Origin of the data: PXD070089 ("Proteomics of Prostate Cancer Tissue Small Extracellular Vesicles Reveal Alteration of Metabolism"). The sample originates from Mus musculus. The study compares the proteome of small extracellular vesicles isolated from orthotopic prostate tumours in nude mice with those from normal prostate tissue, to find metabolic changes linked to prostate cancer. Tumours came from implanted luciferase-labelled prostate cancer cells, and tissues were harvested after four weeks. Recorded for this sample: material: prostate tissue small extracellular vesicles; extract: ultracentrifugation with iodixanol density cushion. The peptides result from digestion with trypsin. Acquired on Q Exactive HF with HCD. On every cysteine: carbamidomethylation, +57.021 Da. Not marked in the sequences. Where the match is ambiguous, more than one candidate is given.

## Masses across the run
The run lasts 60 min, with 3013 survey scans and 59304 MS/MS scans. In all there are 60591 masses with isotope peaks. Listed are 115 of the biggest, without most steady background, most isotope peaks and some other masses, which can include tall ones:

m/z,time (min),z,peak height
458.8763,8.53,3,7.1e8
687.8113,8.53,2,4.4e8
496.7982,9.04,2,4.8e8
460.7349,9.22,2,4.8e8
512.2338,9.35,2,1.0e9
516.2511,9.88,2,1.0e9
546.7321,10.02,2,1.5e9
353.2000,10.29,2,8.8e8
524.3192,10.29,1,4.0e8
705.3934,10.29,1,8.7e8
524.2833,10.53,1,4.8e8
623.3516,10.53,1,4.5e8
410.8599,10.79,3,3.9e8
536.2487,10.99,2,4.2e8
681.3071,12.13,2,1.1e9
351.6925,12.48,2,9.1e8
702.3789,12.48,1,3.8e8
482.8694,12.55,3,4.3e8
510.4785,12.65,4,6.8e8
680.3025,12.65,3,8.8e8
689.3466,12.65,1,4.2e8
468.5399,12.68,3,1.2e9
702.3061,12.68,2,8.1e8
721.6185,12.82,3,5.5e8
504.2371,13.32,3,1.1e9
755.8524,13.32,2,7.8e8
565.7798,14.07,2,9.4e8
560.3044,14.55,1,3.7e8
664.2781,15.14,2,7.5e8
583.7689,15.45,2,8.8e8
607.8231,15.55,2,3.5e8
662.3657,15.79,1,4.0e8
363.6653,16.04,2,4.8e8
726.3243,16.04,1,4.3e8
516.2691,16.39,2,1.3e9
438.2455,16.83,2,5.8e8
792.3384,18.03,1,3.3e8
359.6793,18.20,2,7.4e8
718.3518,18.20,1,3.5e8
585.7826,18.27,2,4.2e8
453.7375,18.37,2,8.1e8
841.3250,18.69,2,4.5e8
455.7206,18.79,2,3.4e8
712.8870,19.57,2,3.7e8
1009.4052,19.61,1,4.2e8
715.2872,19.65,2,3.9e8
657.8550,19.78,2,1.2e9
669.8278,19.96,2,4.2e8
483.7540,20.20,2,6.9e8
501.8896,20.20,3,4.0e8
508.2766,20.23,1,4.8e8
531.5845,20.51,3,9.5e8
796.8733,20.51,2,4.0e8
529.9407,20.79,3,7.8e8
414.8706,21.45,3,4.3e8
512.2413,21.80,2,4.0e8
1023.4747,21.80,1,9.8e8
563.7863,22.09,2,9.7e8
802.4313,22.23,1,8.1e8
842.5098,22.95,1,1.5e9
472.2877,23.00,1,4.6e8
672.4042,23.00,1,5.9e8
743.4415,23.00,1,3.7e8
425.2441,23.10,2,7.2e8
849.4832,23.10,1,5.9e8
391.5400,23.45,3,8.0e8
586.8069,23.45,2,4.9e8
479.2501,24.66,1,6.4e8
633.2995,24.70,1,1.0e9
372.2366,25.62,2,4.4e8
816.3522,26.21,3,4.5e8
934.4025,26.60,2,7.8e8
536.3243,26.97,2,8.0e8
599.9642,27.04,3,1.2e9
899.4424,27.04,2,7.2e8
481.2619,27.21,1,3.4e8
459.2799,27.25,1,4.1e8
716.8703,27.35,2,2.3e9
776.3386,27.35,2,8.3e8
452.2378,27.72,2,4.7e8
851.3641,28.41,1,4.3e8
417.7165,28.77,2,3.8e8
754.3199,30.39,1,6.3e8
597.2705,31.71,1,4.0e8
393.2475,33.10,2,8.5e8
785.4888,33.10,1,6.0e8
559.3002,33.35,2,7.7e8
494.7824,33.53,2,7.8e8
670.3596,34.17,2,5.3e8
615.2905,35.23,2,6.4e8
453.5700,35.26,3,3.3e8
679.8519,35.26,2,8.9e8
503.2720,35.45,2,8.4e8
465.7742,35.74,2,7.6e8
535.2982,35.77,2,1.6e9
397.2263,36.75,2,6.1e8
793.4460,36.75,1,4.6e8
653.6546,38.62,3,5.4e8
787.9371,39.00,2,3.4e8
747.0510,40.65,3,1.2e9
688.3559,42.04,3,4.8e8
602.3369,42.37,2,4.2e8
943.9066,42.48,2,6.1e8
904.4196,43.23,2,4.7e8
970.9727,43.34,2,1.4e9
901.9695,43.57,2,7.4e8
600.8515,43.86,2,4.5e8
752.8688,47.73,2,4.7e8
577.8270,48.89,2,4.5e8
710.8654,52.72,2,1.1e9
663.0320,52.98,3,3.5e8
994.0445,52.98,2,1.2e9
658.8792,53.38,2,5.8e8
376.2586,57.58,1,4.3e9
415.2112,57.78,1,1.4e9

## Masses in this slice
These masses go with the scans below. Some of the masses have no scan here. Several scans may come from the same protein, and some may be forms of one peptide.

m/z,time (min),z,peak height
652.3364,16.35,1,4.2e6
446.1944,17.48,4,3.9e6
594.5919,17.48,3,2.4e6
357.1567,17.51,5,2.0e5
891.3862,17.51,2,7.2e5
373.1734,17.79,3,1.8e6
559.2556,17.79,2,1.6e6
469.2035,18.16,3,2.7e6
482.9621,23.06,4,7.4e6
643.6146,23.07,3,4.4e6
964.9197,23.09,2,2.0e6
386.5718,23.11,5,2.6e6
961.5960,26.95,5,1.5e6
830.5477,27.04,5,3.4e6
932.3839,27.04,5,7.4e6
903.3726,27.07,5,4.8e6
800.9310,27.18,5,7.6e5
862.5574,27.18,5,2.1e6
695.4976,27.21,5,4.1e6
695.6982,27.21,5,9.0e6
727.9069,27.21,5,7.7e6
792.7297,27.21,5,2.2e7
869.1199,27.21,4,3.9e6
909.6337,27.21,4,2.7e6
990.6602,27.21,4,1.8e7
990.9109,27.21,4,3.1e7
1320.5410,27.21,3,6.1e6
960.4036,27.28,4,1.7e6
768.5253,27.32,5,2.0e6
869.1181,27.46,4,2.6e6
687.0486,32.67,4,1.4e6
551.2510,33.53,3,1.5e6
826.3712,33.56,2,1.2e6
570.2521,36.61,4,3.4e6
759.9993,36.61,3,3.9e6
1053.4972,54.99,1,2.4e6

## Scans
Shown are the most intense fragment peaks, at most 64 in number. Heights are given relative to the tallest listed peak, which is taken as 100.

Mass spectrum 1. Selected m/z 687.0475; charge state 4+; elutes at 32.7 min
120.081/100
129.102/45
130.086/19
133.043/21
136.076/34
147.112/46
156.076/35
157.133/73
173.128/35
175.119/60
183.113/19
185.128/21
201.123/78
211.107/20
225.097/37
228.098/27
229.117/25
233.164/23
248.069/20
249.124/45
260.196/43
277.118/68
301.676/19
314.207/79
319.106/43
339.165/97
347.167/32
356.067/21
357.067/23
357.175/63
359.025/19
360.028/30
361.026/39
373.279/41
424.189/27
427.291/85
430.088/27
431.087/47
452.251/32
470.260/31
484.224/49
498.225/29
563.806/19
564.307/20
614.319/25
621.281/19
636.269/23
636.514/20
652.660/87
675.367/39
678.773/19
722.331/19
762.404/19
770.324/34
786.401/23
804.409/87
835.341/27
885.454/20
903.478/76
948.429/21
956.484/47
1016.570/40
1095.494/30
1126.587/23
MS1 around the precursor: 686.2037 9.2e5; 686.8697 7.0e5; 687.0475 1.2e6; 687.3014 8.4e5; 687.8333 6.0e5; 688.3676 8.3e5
Leading candidate: ALN(deam)HSEYFHQCVFDLCTHHGDR with an M+1 precursor
Probability: 70%
Also possible: ALNHSEYFHQ(deam)CVFDLCTHHGDR with an M+1 precursor (prob. 15%)
Ions assigned under the best match: 120.081 [imm. F], 133.043 [imm. C(cam)], 136.076 [imm. Y], 157.133 [a2], 175.119 [y1], 185.128 [b2], 347.167 [y3], 484.224 [y4], 498.225 [y8++], 621.281 [y5], 722.331 [y6]

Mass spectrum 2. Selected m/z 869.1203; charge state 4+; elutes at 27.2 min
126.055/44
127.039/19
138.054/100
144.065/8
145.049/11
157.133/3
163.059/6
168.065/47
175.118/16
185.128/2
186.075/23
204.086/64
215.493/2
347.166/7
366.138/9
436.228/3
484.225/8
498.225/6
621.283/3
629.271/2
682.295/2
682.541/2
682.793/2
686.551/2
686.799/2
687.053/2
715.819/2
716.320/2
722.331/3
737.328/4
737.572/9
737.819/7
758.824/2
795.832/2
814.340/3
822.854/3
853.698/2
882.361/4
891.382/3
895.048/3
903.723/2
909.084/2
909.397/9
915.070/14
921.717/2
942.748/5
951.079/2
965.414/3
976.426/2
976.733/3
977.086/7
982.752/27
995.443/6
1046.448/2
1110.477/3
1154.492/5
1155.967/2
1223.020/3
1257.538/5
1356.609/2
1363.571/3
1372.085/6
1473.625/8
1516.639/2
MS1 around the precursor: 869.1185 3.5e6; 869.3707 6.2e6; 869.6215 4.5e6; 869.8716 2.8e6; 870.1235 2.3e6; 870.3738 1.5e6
Leading candidate: ALN(HexNAc2Hex2)HSEYFHQCVFDLCTHHGDR
Probability: 90%
Also possible: none
Ions assigned: 138.054 [ox HexNAc fragment], 144.065 [ox HexNAc fragment], 157.133 [a2], 168.065 [ox HexNAc-2H2O], 175.118 [y1], 185.128 [b2], 186.075 [ox HexNAc-H2O], 204.086 [ox HexNAc], 347.166 [y3], 366.138 [ox HexHexNAc], 436.228 [b4], 484.225 [y4], 498.225 [y8++], 621.283 [y5], 629.271 [y10++], 686.551 [Y0++++], 686.799 [Y0++++ isotope], 687.053 [Y0++++ 2nd isotope], 722.331 [y6], 737.328 [Y1++++], 758.824 [y12++], 814.340 [y13-NH3++], 822.854 [y13++], 853.698 [y20+++], 882.361 [y7], 891.382 [y14++], 915.070 [Y0+++], 982.752 [Y1+++], 995.443 [y8], 1046.448 [y16++], 1110.477 [y9], 1154.492 [y18++], 1223.020 [y19++], 1257.538 [y10], 1356.609 [y11], 1372.085 [Y0++], 1473.625 [Y1++], 1516.639 [y12]

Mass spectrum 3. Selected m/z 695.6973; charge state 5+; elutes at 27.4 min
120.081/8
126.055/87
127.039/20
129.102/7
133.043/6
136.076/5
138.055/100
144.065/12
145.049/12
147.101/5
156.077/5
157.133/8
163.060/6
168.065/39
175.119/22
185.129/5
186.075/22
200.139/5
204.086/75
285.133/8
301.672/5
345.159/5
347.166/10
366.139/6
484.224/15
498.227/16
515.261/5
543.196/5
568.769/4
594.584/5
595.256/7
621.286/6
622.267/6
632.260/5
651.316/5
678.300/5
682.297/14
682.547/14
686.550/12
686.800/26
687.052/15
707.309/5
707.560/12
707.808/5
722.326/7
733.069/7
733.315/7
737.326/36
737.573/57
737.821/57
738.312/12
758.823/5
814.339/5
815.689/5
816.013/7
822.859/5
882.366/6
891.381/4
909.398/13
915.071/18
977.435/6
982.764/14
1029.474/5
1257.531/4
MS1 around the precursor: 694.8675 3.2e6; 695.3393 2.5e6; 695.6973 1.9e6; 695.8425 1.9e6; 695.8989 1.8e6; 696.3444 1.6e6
Leading candidate: ALN(HexNAc2Hex2)HSEYFHQCVFDLCTHHGDR with an M+1 precursor
Probability: 90%
Also possible: none
Ions assigned: 120.081 [imm. F], 133.043 [imm. C(cam)], 136.076 [imm. Y], 138.055 [ox HexNAc fragment], 144.065 [ox HexNAc fragment], 157.133 [a2], 168.065 [ox HexNAc-2H2O], 175.119 [y1], 185.129 [b2], 186.075 [ox HexNAc-H2O], 204.086 [ox HexNAc], 285.133 [int. FH], 347.166 [y3], 366.139 [ox HexHexNAc], 484.224 [y4], 498.227 [y8++], 594.584 [y14+++], 621.286 [y5], 686.550 [Y0++++], 686.800 [Y0++++ isotope], 687.052 [Y0++++ 2nd isotope], 722.326 [y6], 737.326 [Y1++++], 737.573 [Y1++++ isotope], 737.821 [Y1++++ 2nd isotope], 758.823 [y12++], 814.339 [y13-NH3++], 815.689 [y19+++], 822.859 [y13++], 882.366 [y7], 891.381 [y14++], 915.071 [Y0+++], 977.435 [y8-H2O], 982.764 [Y1+++], 1257.531 [y10]

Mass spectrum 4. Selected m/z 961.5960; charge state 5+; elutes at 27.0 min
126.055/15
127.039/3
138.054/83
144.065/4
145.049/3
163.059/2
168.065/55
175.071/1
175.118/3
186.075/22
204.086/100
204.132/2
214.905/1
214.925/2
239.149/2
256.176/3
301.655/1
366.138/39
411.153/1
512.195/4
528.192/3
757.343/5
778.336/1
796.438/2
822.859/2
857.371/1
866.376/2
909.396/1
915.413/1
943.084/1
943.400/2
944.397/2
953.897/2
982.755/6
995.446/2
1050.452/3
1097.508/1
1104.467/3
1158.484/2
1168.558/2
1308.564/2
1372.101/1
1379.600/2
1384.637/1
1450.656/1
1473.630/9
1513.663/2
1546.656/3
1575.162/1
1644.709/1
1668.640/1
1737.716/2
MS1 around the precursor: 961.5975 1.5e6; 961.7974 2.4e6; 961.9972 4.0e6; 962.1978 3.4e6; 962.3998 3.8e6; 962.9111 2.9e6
Leading candidate: unassigned

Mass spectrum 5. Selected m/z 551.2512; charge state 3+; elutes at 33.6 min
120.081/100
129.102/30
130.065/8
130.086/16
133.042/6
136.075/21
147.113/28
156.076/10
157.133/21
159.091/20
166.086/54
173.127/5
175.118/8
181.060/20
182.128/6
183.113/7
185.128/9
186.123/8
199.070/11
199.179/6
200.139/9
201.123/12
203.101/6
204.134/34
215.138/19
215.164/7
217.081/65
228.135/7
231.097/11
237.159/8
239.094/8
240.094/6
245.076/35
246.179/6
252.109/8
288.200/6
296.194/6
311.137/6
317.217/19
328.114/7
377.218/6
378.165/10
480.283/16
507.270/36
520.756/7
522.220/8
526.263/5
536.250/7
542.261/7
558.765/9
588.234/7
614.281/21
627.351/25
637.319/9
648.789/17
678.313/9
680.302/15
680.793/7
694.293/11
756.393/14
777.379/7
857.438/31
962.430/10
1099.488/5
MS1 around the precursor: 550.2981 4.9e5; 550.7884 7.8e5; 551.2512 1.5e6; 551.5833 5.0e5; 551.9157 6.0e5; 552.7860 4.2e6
Leading candidate: ALNHSEYFHQCVF
Probability: 70%
Also possible: none
Ions assigned: 120.081 [imm. F], 133.042 [imm. C(cam)], 136.075 [imm. Y], 157.133 [a2], 166.086 [y1], 185.128 [b2], 614.281 [b10++], 694.293 [b11++], 962.430 [b8], 1099.488 [b9]

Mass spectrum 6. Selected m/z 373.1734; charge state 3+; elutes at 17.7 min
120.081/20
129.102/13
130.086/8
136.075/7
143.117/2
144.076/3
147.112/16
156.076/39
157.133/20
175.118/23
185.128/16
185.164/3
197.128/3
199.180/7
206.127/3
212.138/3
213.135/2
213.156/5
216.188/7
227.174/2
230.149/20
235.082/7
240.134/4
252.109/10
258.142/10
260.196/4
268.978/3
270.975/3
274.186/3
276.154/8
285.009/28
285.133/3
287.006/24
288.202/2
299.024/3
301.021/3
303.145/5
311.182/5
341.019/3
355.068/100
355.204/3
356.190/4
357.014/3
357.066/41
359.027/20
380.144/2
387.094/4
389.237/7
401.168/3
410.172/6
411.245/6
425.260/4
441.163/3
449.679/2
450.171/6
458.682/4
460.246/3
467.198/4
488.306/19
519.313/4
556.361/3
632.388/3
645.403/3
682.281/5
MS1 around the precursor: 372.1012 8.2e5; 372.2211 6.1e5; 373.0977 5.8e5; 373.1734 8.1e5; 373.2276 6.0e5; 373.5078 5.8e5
Leading candidate: ALNHSEYFH
Probability: 99%
Also possible: none
Ions assigned: 120.081 [imm. F], 136.075 [imm. Y], 156.076 [y1], 157.133 [a2], 185.128 [b2], 285.133 [y2-H2O], 303.145 [y2], 380.144 [int. SEY], 401.168 [y6-H2O++], 410.172 [y6++], 458.682 [y7-NH3++], 467.198 [y7++], 682.281 [y5]

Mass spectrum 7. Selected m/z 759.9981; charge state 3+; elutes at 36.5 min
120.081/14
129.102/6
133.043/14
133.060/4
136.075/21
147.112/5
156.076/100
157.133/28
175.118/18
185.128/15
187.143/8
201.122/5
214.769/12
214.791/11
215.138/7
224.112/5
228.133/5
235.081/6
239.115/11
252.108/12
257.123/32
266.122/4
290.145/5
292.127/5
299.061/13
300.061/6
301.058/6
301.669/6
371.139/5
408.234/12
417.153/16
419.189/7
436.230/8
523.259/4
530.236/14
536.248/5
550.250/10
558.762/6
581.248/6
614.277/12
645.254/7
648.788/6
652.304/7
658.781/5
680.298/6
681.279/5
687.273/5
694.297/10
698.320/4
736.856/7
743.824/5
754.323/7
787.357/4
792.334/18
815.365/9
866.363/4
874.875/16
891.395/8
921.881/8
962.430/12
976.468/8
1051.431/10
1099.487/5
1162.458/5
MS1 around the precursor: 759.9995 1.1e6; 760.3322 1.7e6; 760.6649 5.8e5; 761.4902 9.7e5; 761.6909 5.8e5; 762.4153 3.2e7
Leading candidate: ALNHSEYFHQCVFDLCTH
Probability: 99%
Also possible: none
Ions assigned: 120.081 [imm. F], 133.043 [imm. C(cam)], 136.075 [imm. Y], 156.076 [y1], 157.133 [a2], 185.128 [b2], 224.112 [int. NH-CO], 228.133 [int. LN], 239.115 [y2-H2O], 252.108 [int. NH], 257.123 [y2], 266.122 [int. HQ], 408.234 [a4], 417.153 [y3], 436.230 [b4], 523.259 [b5], 530.236 [y4], 550.250 [b9++], 581.248 [y9-H2O++], 614.277 [b10++], 645.254 [y5], 652.304 [b6], 658.781 [y10++], 694.297 [b11++], 743.824 [b12++], 754.323 [precursor-NH3+++], 792.334 [y6], 815.365 [b7], 866.363 [b14-NH3++], 874.875 [b14++], 891.395 [y7], 921.881 [y14++], 962.430 [b8], 1051.431 [y8], 1099.487 [b9], 1162.458 [y9-NH3]

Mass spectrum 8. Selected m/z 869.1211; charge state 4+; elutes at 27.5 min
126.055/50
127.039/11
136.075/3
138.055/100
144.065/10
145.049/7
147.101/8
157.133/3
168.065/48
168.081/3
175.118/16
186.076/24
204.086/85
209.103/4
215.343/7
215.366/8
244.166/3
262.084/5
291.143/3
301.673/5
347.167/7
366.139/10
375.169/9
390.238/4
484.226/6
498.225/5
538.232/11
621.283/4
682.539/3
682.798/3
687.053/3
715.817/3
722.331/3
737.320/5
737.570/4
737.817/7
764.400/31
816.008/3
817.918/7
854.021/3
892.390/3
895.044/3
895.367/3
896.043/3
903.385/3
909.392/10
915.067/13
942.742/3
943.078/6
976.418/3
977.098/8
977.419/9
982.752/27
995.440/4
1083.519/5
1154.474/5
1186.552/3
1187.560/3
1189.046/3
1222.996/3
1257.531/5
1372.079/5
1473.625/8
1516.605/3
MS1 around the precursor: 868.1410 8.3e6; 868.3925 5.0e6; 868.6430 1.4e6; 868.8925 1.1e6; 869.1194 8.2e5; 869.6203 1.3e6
Leading candidate: ALN(HexNAc2Hex2)HSEYFHQCVFDLCTHHGDR
Probability: 90%
Also possible: none
Ions assigned: 136.075 [imm. Y], 138.055 [ox HexNAc fragment], 144.065 [ox HexNAc fragment], 157.133 [a2], 168.065 [ox HexNAc-2H2O], 175.118 [y1], 186.076 [ox HexNAc-H2O], 204.086 [ox HexNAc], 262.084 [int. CT], 347.167 [y3], 366.139 [ox HexHexNAc], 375.169 [int. LCT], 484.226 [y4], 498.225 [y8++], 621.283 [y5], 722.331 [y6], 737.320 [Y1++++], 737.570 [Y1++++ isotope], 737.817 [Y1++++ 2nd isotope], 915.067 [Y0+++], 977.419 [y8-H2O], 982.752 [Y1+++], 995.440 [y8], 1154.474 [y18++], 1222.996 [y19++], 1257.531 [y10], 1372.079 [Y0++], 1473.625 [Y1++]

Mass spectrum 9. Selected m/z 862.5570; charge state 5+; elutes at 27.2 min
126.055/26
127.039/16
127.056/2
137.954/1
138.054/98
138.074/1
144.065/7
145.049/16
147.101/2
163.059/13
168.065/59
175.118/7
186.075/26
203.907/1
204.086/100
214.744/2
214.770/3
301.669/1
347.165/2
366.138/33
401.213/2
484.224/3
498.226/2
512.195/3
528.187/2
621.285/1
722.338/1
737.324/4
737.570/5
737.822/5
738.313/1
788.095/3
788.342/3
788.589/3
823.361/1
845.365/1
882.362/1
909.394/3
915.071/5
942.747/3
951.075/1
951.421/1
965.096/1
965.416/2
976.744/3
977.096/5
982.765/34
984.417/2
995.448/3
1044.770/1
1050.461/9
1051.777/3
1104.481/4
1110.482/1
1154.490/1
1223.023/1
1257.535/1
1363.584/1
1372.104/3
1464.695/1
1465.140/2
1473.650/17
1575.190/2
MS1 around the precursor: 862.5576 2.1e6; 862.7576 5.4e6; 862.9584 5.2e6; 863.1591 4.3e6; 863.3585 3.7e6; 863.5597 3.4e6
Leading candidate: ALN(HexNAc3Hex5Fuc1)HSEYFHQCVFDLCTHHGDR
Probability: 90%
Also possible: none
Ions assigned: 138.054 [ox HexNAc fragment], 144.065 [ox HexNAc fragment], 168.065 [ox HexNAc-2H2O], 175.118 [y1], 186.075 [ox HexNAc-H2O], 204.086 [ox HexNAc], 347.165 [y3], 366.138 [ox HexHexNAc], 484.224 [y4], 498.226 [y8++], 512.195 [ox HexHexNAcFuc], 528.187 [ox Hex2HexNAc], 621.285 [y5], 722.338 [y6], 737.324 [Y1++++], 737.570 [Y1++++ isotope], 737.822 [Y1++++ 2nd isotope], 788.095 [Y2++++], 788.342 [Y2++++ isotope], 788.589 [Y2++++ 2nd isotope], 882.362 [y7], 915.071 [Y0+++], 982.765 [Y1+++], 995.448 [y8], 1050.461 [Y2+++], 1104.481 [Y3+++], 1110.482 [y9], 1154.490 [y18++], 1223.023 [y19++], 1257.535 [y10], 1372.104 [Y0++], 1473.650 [Y1++], 1575.190 [Y2++]

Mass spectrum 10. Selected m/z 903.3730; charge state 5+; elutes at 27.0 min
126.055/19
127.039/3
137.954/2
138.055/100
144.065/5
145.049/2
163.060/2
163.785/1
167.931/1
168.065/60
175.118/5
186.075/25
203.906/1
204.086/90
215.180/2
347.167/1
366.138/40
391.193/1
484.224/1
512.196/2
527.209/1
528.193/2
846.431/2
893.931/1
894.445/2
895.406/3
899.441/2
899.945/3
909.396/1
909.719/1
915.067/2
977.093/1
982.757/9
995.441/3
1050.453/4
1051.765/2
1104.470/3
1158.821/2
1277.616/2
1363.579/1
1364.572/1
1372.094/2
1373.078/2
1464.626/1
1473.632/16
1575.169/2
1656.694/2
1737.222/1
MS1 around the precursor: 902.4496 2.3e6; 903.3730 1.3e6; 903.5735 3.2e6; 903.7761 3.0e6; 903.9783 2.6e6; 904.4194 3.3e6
Leading candidate: unassigned

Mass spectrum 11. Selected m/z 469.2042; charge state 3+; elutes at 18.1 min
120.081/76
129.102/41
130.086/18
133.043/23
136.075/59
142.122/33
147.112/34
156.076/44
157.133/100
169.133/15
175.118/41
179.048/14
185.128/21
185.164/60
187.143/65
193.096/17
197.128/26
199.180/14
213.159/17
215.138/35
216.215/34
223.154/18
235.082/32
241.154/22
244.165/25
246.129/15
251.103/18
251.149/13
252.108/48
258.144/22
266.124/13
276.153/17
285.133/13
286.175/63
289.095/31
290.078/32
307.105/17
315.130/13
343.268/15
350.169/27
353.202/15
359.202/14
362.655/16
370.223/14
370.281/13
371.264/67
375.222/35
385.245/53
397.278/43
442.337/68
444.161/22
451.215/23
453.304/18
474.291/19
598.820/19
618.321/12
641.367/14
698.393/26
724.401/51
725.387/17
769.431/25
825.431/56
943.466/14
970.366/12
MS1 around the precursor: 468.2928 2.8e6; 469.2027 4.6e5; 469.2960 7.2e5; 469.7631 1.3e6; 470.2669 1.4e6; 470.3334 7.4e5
Relative to scan 6, the neutral mass is about 288.09 Da heavier. Recurring here: scan 6's b2. Shifted by that mass: that scan's y1 to 444.161 (y3 here), y5 to 970.366 (y7 here).
Leading candidate: ALNHSEYFHQC
Probability: 75%
Also possible: none
Ions assigned: 120.081 [imm. F], 133.043 [imm. C(cam)], 136.075 [imm. Y], 157.133 [a2], 179.048 [y1], 185.128 [b2], 289.095 [y2-H2O], 290.078 [y2-NH3], 307.105 [y2], 444.161 [y3], 970.366 [y7]

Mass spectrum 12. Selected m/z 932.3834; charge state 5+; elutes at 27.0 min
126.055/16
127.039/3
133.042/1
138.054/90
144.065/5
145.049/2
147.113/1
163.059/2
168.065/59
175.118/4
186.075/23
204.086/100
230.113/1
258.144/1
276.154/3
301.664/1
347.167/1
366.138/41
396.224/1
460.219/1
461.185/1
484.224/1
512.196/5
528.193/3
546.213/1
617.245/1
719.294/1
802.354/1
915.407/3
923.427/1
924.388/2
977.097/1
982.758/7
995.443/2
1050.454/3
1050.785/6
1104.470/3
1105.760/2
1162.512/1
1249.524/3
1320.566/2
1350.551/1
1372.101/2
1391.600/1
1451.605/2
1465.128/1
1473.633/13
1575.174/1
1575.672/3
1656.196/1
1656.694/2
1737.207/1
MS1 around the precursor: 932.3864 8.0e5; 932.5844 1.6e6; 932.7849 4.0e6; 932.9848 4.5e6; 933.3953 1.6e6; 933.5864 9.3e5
Leading candidate: no confident match

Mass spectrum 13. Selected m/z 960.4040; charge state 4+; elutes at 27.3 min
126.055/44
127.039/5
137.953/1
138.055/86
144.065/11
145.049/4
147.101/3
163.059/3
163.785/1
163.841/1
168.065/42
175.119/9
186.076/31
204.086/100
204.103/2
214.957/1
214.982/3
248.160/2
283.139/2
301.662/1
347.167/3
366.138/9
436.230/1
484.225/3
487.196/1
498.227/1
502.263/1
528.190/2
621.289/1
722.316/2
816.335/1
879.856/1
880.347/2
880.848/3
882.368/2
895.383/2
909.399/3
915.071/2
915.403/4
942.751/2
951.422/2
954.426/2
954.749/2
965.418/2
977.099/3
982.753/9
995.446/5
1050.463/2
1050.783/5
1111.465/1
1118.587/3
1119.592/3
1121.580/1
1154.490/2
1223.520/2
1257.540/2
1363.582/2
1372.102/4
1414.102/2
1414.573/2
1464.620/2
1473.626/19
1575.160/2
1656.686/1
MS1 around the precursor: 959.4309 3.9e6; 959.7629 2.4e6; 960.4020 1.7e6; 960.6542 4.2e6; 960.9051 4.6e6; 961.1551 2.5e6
Leading candidate: ALN(HexNAc3Hex3)HSEYFHQCVFDLCTHHGDR
Probability: 90%
Also possible: none
Ions assigned: 138.055 [ox HexNAc fragment], 144.065 [ox HexNAc fragment], 168.065 [ox HexNAc-2H2O], 175.119 [y1], 186.076 [ox HexNAc-H2O], 204.086 [ox HexNAc], 347.167 [y3], 366.138 [ox HexHexNAc], 436.230 [b4], 484.225 [y4], 498.227 [y8++], 528.190 [ox Hex2HexNAc], 621.289 [y5], 882.368 [y7], 915.071 [Y0+++], 915.403 [Y0+++ isotope], 982.753 [Y1+++], 995.446 [y8], 1050.463 [Y2+++], 1154.490 [y18++], 1257.540 [y10], 1372.102 [Y0++], 1473.626 [Y1++]

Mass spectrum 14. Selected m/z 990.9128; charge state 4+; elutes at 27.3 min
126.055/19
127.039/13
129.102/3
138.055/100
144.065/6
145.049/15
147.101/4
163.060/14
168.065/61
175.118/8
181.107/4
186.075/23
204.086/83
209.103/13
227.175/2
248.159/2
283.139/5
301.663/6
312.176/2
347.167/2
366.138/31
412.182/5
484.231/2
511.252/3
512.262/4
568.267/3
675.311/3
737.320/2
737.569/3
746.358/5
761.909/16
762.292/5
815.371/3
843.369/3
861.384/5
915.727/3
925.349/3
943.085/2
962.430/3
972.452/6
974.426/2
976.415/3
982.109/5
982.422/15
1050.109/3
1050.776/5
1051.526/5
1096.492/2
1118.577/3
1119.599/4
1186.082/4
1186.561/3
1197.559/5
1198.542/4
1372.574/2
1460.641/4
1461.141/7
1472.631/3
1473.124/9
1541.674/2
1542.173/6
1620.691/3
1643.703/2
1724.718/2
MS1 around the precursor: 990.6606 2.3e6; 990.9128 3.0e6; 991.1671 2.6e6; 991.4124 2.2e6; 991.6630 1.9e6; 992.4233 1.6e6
Leading candidate: unknown

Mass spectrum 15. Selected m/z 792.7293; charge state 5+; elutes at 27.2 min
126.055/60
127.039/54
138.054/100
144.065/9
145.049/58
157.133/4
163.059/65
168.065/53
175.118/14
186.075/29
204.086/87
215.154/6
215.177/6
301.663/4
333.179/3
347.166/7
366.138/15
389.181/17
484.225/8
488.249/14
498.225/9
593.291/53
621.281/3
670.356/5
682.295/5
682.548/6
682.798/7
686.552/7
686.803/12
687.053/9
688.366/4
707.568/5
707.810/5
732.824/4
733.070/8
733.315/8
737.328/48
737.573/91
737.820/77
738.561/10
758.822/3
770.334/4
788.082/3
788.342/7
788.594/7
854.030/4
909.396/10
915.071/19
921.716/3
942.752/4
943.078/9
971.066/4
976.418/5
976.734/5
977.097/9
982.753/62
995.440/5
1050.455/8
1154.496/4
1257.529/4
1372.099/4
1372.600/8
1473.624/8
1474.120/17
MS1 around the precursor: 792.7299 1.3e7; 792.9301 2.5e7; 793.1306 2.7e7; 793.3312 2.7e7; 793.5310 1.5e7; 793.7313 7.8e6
Leading candidate: ALN(HexNAc2Hex5)HSEYFHQCVFDLCTHHGDR
Probability: 90%
Also possible: none
Ions assigned: 138.054 [ox HexNAc fragment], 144.065 [ox HexNAc fragment], 157.133 [a2], 168.065 [ox HexNAc-2H2O], 175.118 [y1], 186.075 [ox HexNAc-H2O], 204.086 [ox HexNAc], 347.166 [y3], 366.138 [ox HexHexNAc], 484.225 [y4], 498.225 [y8++], 621.281 [y5], 686.552 [Y0++++], 686.803 [Y0++++ isotope], 687.053 [Y0++++ 2nd isotope], 737.328 [Y1++++], 737.573 [Y1++++ isotope], 737.820 [Y1++++ 2nd isotope], 758.822 [y12++], 788.082 [Y2++++], 915.071 [Y0+++], 982.753 [Y1+++], 995.440 [y8], 1050.455 [Y2+++], 1154.496 [y18++], 1257.529 [y10], 1372.099 [Y0++], 1372.600 [Y0++ isotope], 1473.624 [Y1++], 1474.120 [Y1++ isotope]

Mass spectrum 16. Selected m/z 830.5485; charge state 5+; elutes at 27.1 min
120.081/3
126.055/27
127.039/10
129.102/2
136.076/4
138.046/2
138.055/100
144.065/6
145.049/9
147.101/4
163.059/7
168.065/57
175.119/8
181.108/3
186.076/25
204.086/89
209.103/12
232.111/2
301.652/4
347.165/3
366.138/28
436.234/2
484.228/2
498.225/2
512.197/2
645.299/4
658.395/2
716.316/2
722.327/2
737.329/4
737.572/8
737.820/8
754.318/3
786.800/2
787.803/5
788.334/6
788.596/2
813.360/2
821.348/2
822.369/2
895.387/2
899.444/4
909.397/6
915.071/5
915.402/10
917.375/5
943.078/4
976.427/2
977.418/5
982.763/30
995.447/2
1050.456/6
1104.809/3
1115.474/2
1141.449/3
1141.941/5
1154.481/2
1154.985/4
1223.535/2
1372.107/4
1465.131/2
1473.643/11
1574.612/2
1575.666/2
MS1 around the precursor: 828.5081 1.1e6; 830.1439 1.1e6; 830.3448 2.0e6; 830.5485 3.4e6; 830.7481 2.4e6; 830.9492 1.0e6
Leading candidate: ALN(HexNAc3Hex4Fuc1)HSEYFHQCVFDLCTHHGDR with an M+2 precursor
Probability: 90%
Also possible: none
Ions assigned: 120.081 [imm. F], 136.076 [imm. Y], 138.055 [ox HexNAc fragment], 144.065 [ox HexNAc fragment], 168.065 [ox HexNAc-2H2O], 175.119 [y1], 186.076 [ox HexNAc-H2O], 204.086 [ox HexNAc], 347.165 [y3], 366.138 [ox HexHexNAc], 436.234 [b4], 484.228 [y4], 498.225 [y8++], 512.197 [ox HexHexNAcFuc], 722.327 [y6], 737.329 [Y1++++], 915.071 [Y0+++], 915.402 [Y0+++ isotope], 977.418 [y8-H2O], 982.763 [Y1+++], 995.447 [y8], 1050.456 [Y2+++], 1154.481 [y18++], 1154.985 [y18++ isotope], 1372.107 [Y0++], 1473.643 [Y1++]

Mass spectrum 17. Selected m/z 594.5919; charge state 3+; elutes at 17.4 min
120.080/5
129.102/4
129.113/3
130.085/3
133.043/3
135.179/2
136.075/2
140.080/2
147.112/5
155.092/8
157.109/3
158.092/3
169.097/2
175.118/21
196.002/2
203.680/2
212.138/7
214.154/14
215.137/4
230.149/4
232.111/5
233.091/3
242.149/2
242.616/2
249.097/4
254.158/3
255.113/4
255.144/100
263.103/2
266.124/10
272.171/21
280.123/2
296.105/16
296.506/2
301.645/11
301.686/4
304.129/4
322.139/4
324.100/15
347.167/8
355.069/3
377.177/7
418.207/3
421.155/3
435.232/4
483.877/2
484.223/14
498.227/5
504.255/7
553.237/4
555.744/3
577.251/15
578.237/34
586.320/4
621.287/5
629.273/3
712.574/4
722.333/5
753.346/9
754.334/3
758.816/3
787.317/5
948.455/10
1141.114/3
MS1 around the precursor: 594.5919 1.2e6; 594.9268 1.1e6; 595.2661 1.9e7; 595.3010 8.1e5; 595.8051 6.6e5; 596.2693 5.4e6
Leading candidate: HQCVFDLCTHHGDR
Probability: 99%
Also possible: none
Ions assigned: 120.080 [imm. F], 129.113 [imm. R], 133.043 [imm. C(cam)], 157.109 [y1-H2O], 158.092 [y1-NH3], 175.118 [y1], 242.616 [y4++], 249.097 [b2-NH3], 266.124 [b2], 347.167 [y3], 484.223 [y4], 498.227 [y8++], 555.744 [y9++], 621.287 [y5], 629.273 [y10++], 722.333 [y6], 758.816 [y12++], 787.317 [b6]

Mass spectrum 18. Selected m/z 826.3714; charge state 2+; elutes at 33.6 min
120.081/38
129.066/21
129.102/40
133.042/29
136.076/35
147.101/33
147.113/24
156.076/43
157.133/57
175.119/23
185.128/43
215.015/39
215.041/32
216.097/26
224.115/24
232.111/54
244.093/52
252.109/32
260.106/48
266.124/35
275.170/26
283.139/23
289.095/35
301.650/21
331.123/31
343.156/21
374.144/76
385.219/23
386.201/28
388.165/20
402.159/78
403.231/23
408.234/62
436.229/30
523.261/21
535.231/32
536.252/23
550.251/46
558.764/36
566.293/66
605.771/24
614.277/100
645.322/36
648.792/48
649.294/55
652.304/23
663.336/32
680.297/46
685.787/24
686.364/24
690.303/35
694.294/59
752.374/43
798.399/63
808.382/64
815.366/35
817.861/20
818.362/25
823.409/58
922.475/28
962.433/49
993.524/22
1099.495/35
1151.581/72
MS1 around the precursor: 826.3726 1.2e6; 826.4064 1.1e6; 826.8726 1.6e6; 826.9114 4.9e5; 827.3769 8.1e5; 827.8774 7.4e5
Relative to scan 7, the neutral mass is about 626.24 Da lighter. The peaks in common include that scan's b5, b6, b7, b8, b9, b9++, b10++ and b11++.
Leading candidate: ALNHSEYFHQCVF
Probability: 99%
Also possible: none
Ions assigned: 120.081 [imm. F], 133.042 [imm. C(cam)], 136.076 [imm. Y], 157.133 [a2], 185.128 [b2], 388.165 [int. QCV], 408.234 [a4], 436.229 [b4], 523.261 [b5], 535.231 [y4-H2O], 550.251 [b9++], 605.771 [b10-NH3++], 614.277 [b10++], 652.304 [b6], 685.787 [b11-NH3++], 690.303 [y5], 694.294 [b11++], 815.366 [b7], 817.861 [precursor-NH3++], 818.362 [precursor-NH3++ isotope], 962.433 [b8], 1099.495 [b9]

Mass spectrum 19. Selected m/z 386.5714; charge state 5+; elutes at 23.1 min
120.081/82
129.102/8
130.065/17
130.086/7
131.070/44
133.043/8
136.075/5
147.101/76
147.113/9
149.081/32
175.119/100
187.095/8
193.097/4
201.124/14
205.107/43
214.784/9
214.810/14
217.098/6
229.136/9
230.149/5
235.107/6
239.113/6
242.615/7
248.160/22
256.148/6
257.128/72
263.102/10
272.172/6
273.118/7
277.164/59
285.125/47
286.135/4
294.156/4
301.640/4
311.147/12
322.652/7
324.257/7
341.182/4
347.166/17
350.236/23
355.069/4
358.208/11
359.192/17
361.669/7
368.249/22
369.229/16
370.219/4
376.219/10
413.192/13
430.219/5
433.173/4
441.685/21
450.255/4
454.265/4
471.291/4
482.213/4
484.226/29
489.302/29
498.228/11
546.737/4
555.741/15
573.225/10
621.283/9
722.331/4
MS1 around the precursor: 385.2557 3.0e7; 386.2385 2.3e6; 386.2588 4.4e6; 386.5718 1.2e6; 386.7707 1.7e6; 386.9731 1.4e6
Compared with scan 17, this peptide measures about 147.07 Da heavier. The peaks in common include scan 17's y1, y3, y4, y4++, y5, y6, y8++ and y9++. Shifted by that mass: that scan's b2 to 413.192 (b3 here).
Leading candidate: FHQCVFDLCTHHGDR
Probability: 99%
Also possible: none
Ions assigned: 120.081 [imm. F], 133.043 [imm. C(cam)], 175.119 [y1], 242.615 [y4++], 273.118 [y2-NH3], 311.147 [y5++], 347.166 [y3], 361.669 [y6++], 413.192 [b3], 433.173 [y7-NH3++], 441.685 [y7++], 484.226 [y4], 498.228 [y8++], 546.737 [y9-H2O++], 555.741 [y9++], 573.225 [b4], 621.283 [y5], 722.331 [y6]

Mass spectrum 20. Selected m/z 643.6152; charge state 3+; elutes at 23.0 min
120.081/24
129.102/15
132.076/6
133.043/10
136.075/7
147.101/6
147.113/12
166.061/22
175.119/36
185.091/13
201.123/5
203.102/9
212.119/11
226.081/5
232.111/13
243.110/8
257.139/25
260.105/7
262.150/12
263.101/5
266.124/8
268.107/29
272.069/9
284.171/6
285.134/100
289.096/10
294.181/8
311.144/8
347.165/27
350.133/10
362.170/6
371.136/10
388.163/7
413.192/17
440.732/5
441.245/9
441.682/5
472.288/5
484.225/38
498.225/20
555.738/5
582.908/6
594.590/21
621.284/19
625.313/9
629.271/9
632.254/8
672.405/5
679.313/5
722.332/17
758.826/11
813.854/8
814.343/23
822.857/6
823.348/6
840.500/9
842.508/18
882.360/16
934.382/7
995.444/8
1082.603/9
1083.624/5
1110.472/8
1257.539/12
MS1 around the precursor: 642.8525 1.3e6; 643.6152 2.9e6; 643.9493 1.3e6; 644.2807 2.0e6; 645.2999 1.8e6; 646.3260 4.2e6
The same neutral mass as scan 19, at another charge and at about the same time. The peaks in common include scan 19's y3, y4, y5, y5++, y6, y7++, y8++ and y9++.
Leading candidate: FHQCVFDLCTHHGDR
Probability: 99%
Also possible: none
Ions assigned: 120.081 [imm. F], 133.043 [imm. C(cam)], 175.119 [y1], 232.111 [int. CV-CO], 257.139 [a2], 260.105 [int. CV], 263.101 [int. FD], 266.124 [int. HQ], 285.134 [b2], 289.096 [int. QC], 311.144 [y5++], 347.165 [y3], 362.170 [int. VFD], 388.163 [int. QCV], 413.192 [b3], 441.682 [y7++], 484.225 [y4], 498.225 [y8++], 555.738 [y9++], 594.590 [y14+++], 621.284 [y5], 629.271 [y10++], 722.332 [y6], 758.826 [y12++], 814.343 [y13-NH3++], 822.857 [y13++], 882.360 [y7], 934.382 [b7], 995.444 [y8], 1110.472 [y9], 1257.539 [y10]

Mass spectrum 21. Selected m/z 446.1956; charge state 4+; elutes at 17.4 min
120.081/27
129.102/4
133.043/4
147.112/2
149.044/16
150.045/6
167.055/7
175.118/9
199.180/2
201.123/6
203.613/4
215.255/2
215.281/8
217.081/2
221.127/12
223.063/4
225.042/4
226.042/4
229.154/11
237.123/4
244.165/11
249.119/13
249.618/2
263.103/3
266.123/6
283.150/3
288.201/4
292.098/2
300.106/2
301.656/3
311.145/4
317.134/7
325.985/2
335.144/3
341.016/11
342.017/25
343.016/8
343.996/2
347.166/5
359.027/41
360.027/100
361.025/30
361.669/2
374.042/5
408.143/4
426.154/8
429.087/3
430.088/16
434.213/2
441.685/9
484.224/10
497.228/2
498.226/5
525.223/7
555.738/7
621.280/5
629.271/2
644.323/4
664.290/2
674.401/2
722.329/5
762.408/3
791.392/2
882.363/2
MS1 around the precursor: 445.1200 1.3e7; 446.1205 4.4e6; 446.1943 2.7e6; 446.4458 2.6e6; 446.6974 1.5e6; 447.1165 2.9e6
Same neutral mass as scan 17, in a different charge state and at about the same time. Shared peaks include scan 17's y1, y3, y4, y5, y6, y8++, y9++ and y10++.
Leading candidate: HQCVFDLCTHHGDR
Probability: 99%
Also possible: none
Ions assigned: 120.081 [imm. F], 133.043 [imm. C(cam)], 175.118 [y1], 266.123 [b2], 311.145 [y5++], 347.166 [y3], 361.669 [y6++], 408.143 [b3-H2O], 426.154 [b3], 441.685 [y7++], 484.224 [y4], 497.228 [a4], 498.226 [y8++], 525.223 [b4], 555.738 [y9++], 621.280 [y5], 629.271 [y10++], 722.329 [y6], 882.363 [y7]

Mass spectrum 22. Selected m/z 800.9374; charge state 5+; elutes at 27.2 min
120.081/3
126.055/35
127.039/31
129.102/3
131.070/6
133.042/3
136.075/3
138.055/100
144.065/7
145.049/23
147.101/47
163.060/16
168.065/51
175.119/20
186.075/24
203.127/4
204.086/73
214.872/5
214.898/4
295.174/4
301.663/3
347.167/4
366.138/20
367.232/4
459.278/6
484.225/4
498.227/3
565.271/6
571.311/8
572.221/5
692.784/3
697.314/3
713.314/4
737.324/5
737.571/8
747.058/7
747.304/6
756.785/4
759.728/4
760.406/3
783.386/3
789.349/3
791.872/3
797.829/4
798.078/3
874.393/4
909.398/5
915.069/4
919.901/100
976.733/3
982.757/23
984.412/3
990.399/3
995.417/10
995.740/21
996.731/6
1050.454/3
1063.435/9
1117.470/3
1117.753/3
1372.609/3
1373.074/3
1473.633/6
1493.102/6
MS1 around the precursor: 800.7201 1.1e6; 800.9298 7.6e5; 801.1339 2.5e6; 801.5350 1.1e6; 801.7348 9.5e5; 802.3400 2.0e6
Leading candidate: no confident match

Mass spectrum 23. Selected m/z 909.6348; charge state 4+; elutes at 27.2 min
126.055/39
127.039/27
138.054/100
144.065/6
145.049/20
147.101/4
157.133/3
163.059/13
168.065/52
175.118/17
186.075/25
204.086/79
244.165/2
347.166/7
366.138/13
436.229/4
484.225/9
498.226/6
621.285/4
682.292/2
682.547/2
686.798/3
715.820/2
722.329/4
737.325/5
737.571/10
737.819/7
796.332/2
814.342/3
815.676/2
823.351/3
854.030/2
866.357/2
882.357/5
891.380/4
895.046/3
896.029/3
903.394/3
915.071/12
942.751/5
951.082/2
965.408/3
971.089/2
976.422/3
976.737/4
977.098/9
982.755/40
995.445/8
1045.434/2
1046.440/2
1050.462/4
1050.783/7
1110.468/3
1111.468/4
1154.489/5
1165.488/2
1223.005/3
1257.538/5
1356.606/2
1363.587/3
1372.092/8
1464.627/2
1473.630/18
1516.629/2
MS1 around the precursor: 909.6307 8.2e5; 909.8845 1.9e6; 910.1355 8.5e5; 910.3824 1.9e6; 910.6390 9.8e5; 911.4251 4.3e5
Leading candidate: ALN(HexNAc2Hex3)HSEYFHQCVFDLCTHHGDR
Probability: 90%
Also possible: none
Ions assigned: 138.054 [ox HexNAc fragment], 144.065 [ox HexNAc fragment], 157.133 [a2], 168.065 [ox HexNAc-2H2O], 175.118 [y1], 186.075 [ox HexNAc-H2O], 204.086 [ox HexNAc], 347.166 [y3], 366.138 [ox HexHexNAc], 436.229 [b4], 484.225 [y4], 498.226 [y8++], 621.285 [y5], 722.329 [y6], 737.325 [Y1++++], 737.571 [Y1++++ isotope], 737.819 [Y1++++ 2nd isotope], 814.342 [y13-NH3++], 815.676 [y19+++], 866.357 [b14-NH3++], 882.357 [y7], 891.380 [y14++], 915.071 [Y0+++], 982.755 [Y1+++], 995.445 [y8], 1046.440 [y16++], 1050.462 [Y2+++], 1110.468 [y9], 1111.468 [y9 isotope], 1154.489 [y18++], 1223.005 [y19++], 1257.538 [y10], 1356.606 [y11], 1372.092 [Y0++], 1473.630 [Y1++], 1516.629 [y12]

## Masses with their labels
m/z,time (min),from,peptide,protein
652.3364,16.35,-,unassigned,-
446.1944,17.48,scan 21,HQCVFDLCTHHGDR,Fcgbpl1
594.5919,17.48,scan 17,HQCVFDLCTHHGDR,Fcgbpl1
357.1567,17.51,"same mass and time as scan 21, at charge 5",HQCVFDLCTHHGDR,Fcgbpl1
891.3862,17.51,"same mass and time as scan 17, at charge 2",HQCVFDLCTHHGDR,Fcgbpl1
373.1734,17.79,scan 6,ALNHSEYFH,Fcgbpl1
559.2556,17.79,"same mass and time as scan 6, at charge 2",ALNHSEYFH,Fcgbpl1
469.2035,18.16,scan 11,ALNHSEYFHQC (uncertain),"Fcgbpl1, if the peptide is right"
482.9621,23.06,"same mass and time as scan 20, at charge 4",FHQCVFDLCTHHGDR,Fcgbpl1
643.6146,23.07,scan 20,FHQCVFDLCTHHGDR,Fcgbpl1
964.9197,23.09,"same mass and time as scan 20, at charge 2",FHQCVFDLCTHHGDR,Fcgbpl1
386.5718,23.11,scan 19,FHQCVFDLCTHHGDR,Fcgbpl1
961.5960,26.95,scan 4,unassigned,-
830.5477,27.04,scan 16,ALN(HexNAc3Hex4Fuc1)HSEYFHQCVFDLCTHHGDR with an M+2 precursor,Fcgbpl1
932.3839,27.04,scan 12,unassigned,-
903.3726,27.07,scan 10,unassigned,-
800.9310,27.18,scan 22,unassigned,-
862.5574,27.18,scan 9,ALN(HexNAc3Hex5Fuc1)HSEYFHQCVFDLCTHHGDR,Fcgbpl1
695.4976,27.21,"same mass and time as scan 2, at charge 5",ALN(HexNAc2Hex2)HSEYFHQCVFDLCTHHGDR,Fcgbpl1
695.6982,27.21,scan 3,ALN(HexNAc2Hex2)HSEYFHQCVFDLCTHHGDR with an M+1 precursor,Fcgbpl1
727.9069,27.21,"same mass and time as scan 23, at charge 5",ALN(HexNAc2Hex3)HSEYFHQCVFDLCTHHGDR,Fcgbpl1
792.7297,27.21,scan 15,ALN(HexNAc2Hex5)HSEYFHQCVFDLCTHHGDR,Fcgbpl1
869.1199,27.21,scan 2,ALN(HexNAc2Hex2)HSEYFHQCVFDLCTHHGDR,Fcgbpl1
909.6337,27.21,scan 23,ALN(HexNAc2Hex3)HSEYFHQCVFDLCTHHGDR,Fcgbpl1
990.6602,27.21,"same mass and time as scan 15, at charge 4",ALN(HexNAc2Hex5)HSEYFHQCVFDLCTHHGDR,Fcgbpl1
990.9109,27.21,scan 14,unassigned,-
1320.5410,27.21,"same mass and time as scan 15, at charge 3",ALN(HexNAc2Hex5)HSEYFHQCVFDLCTHHGDR,Fcgbpl1
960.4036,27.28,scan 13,ALN(HexNAc3Hex3)HSEYFHQCVFDLCTHHGDR,Fcgbpl1
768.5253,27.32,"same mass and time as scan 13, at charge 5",ALN(HexNAc3Hex3)HSEYFHQCVFDLCTHHGDR,Fcgbpl1
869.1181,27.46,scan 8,ALN(HexNAc2Hex2)HSEYFHQCVFDLCTHHGDR,Fcgbpl1
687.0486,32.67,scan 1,ALN(deam)HSEYFHQCVFDLCTHHGDR with an M+1 precursor (uncertain),Fcgbpl1
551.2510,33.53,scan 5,ALNHSEYFHQCVF (uncertain),"Fcgbpl1, if the peptide is right"
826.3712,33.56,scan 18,ALNHSEYFHQCVF,Fcgbpl1
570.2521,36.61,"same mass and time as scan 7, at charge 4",ALNHSEYFHQCVFDLCTH,Fcgbpl1
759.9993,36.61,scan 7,ALNHSEYFHQCVFDLCTH,Fcgbpl1
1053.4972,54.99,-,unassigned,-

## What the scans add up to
- Scans 1, 2, 3, 6, 7, 8, 9, 13, 15, 16, 17, 18, 19, 20, 21 and 23: 6 peptides of Mucin-2 (Fcgbpl1, E9PVG8). These scans cover residues 2242-2263 of its 2581 residues. Scans 5 and 11 may belong here too.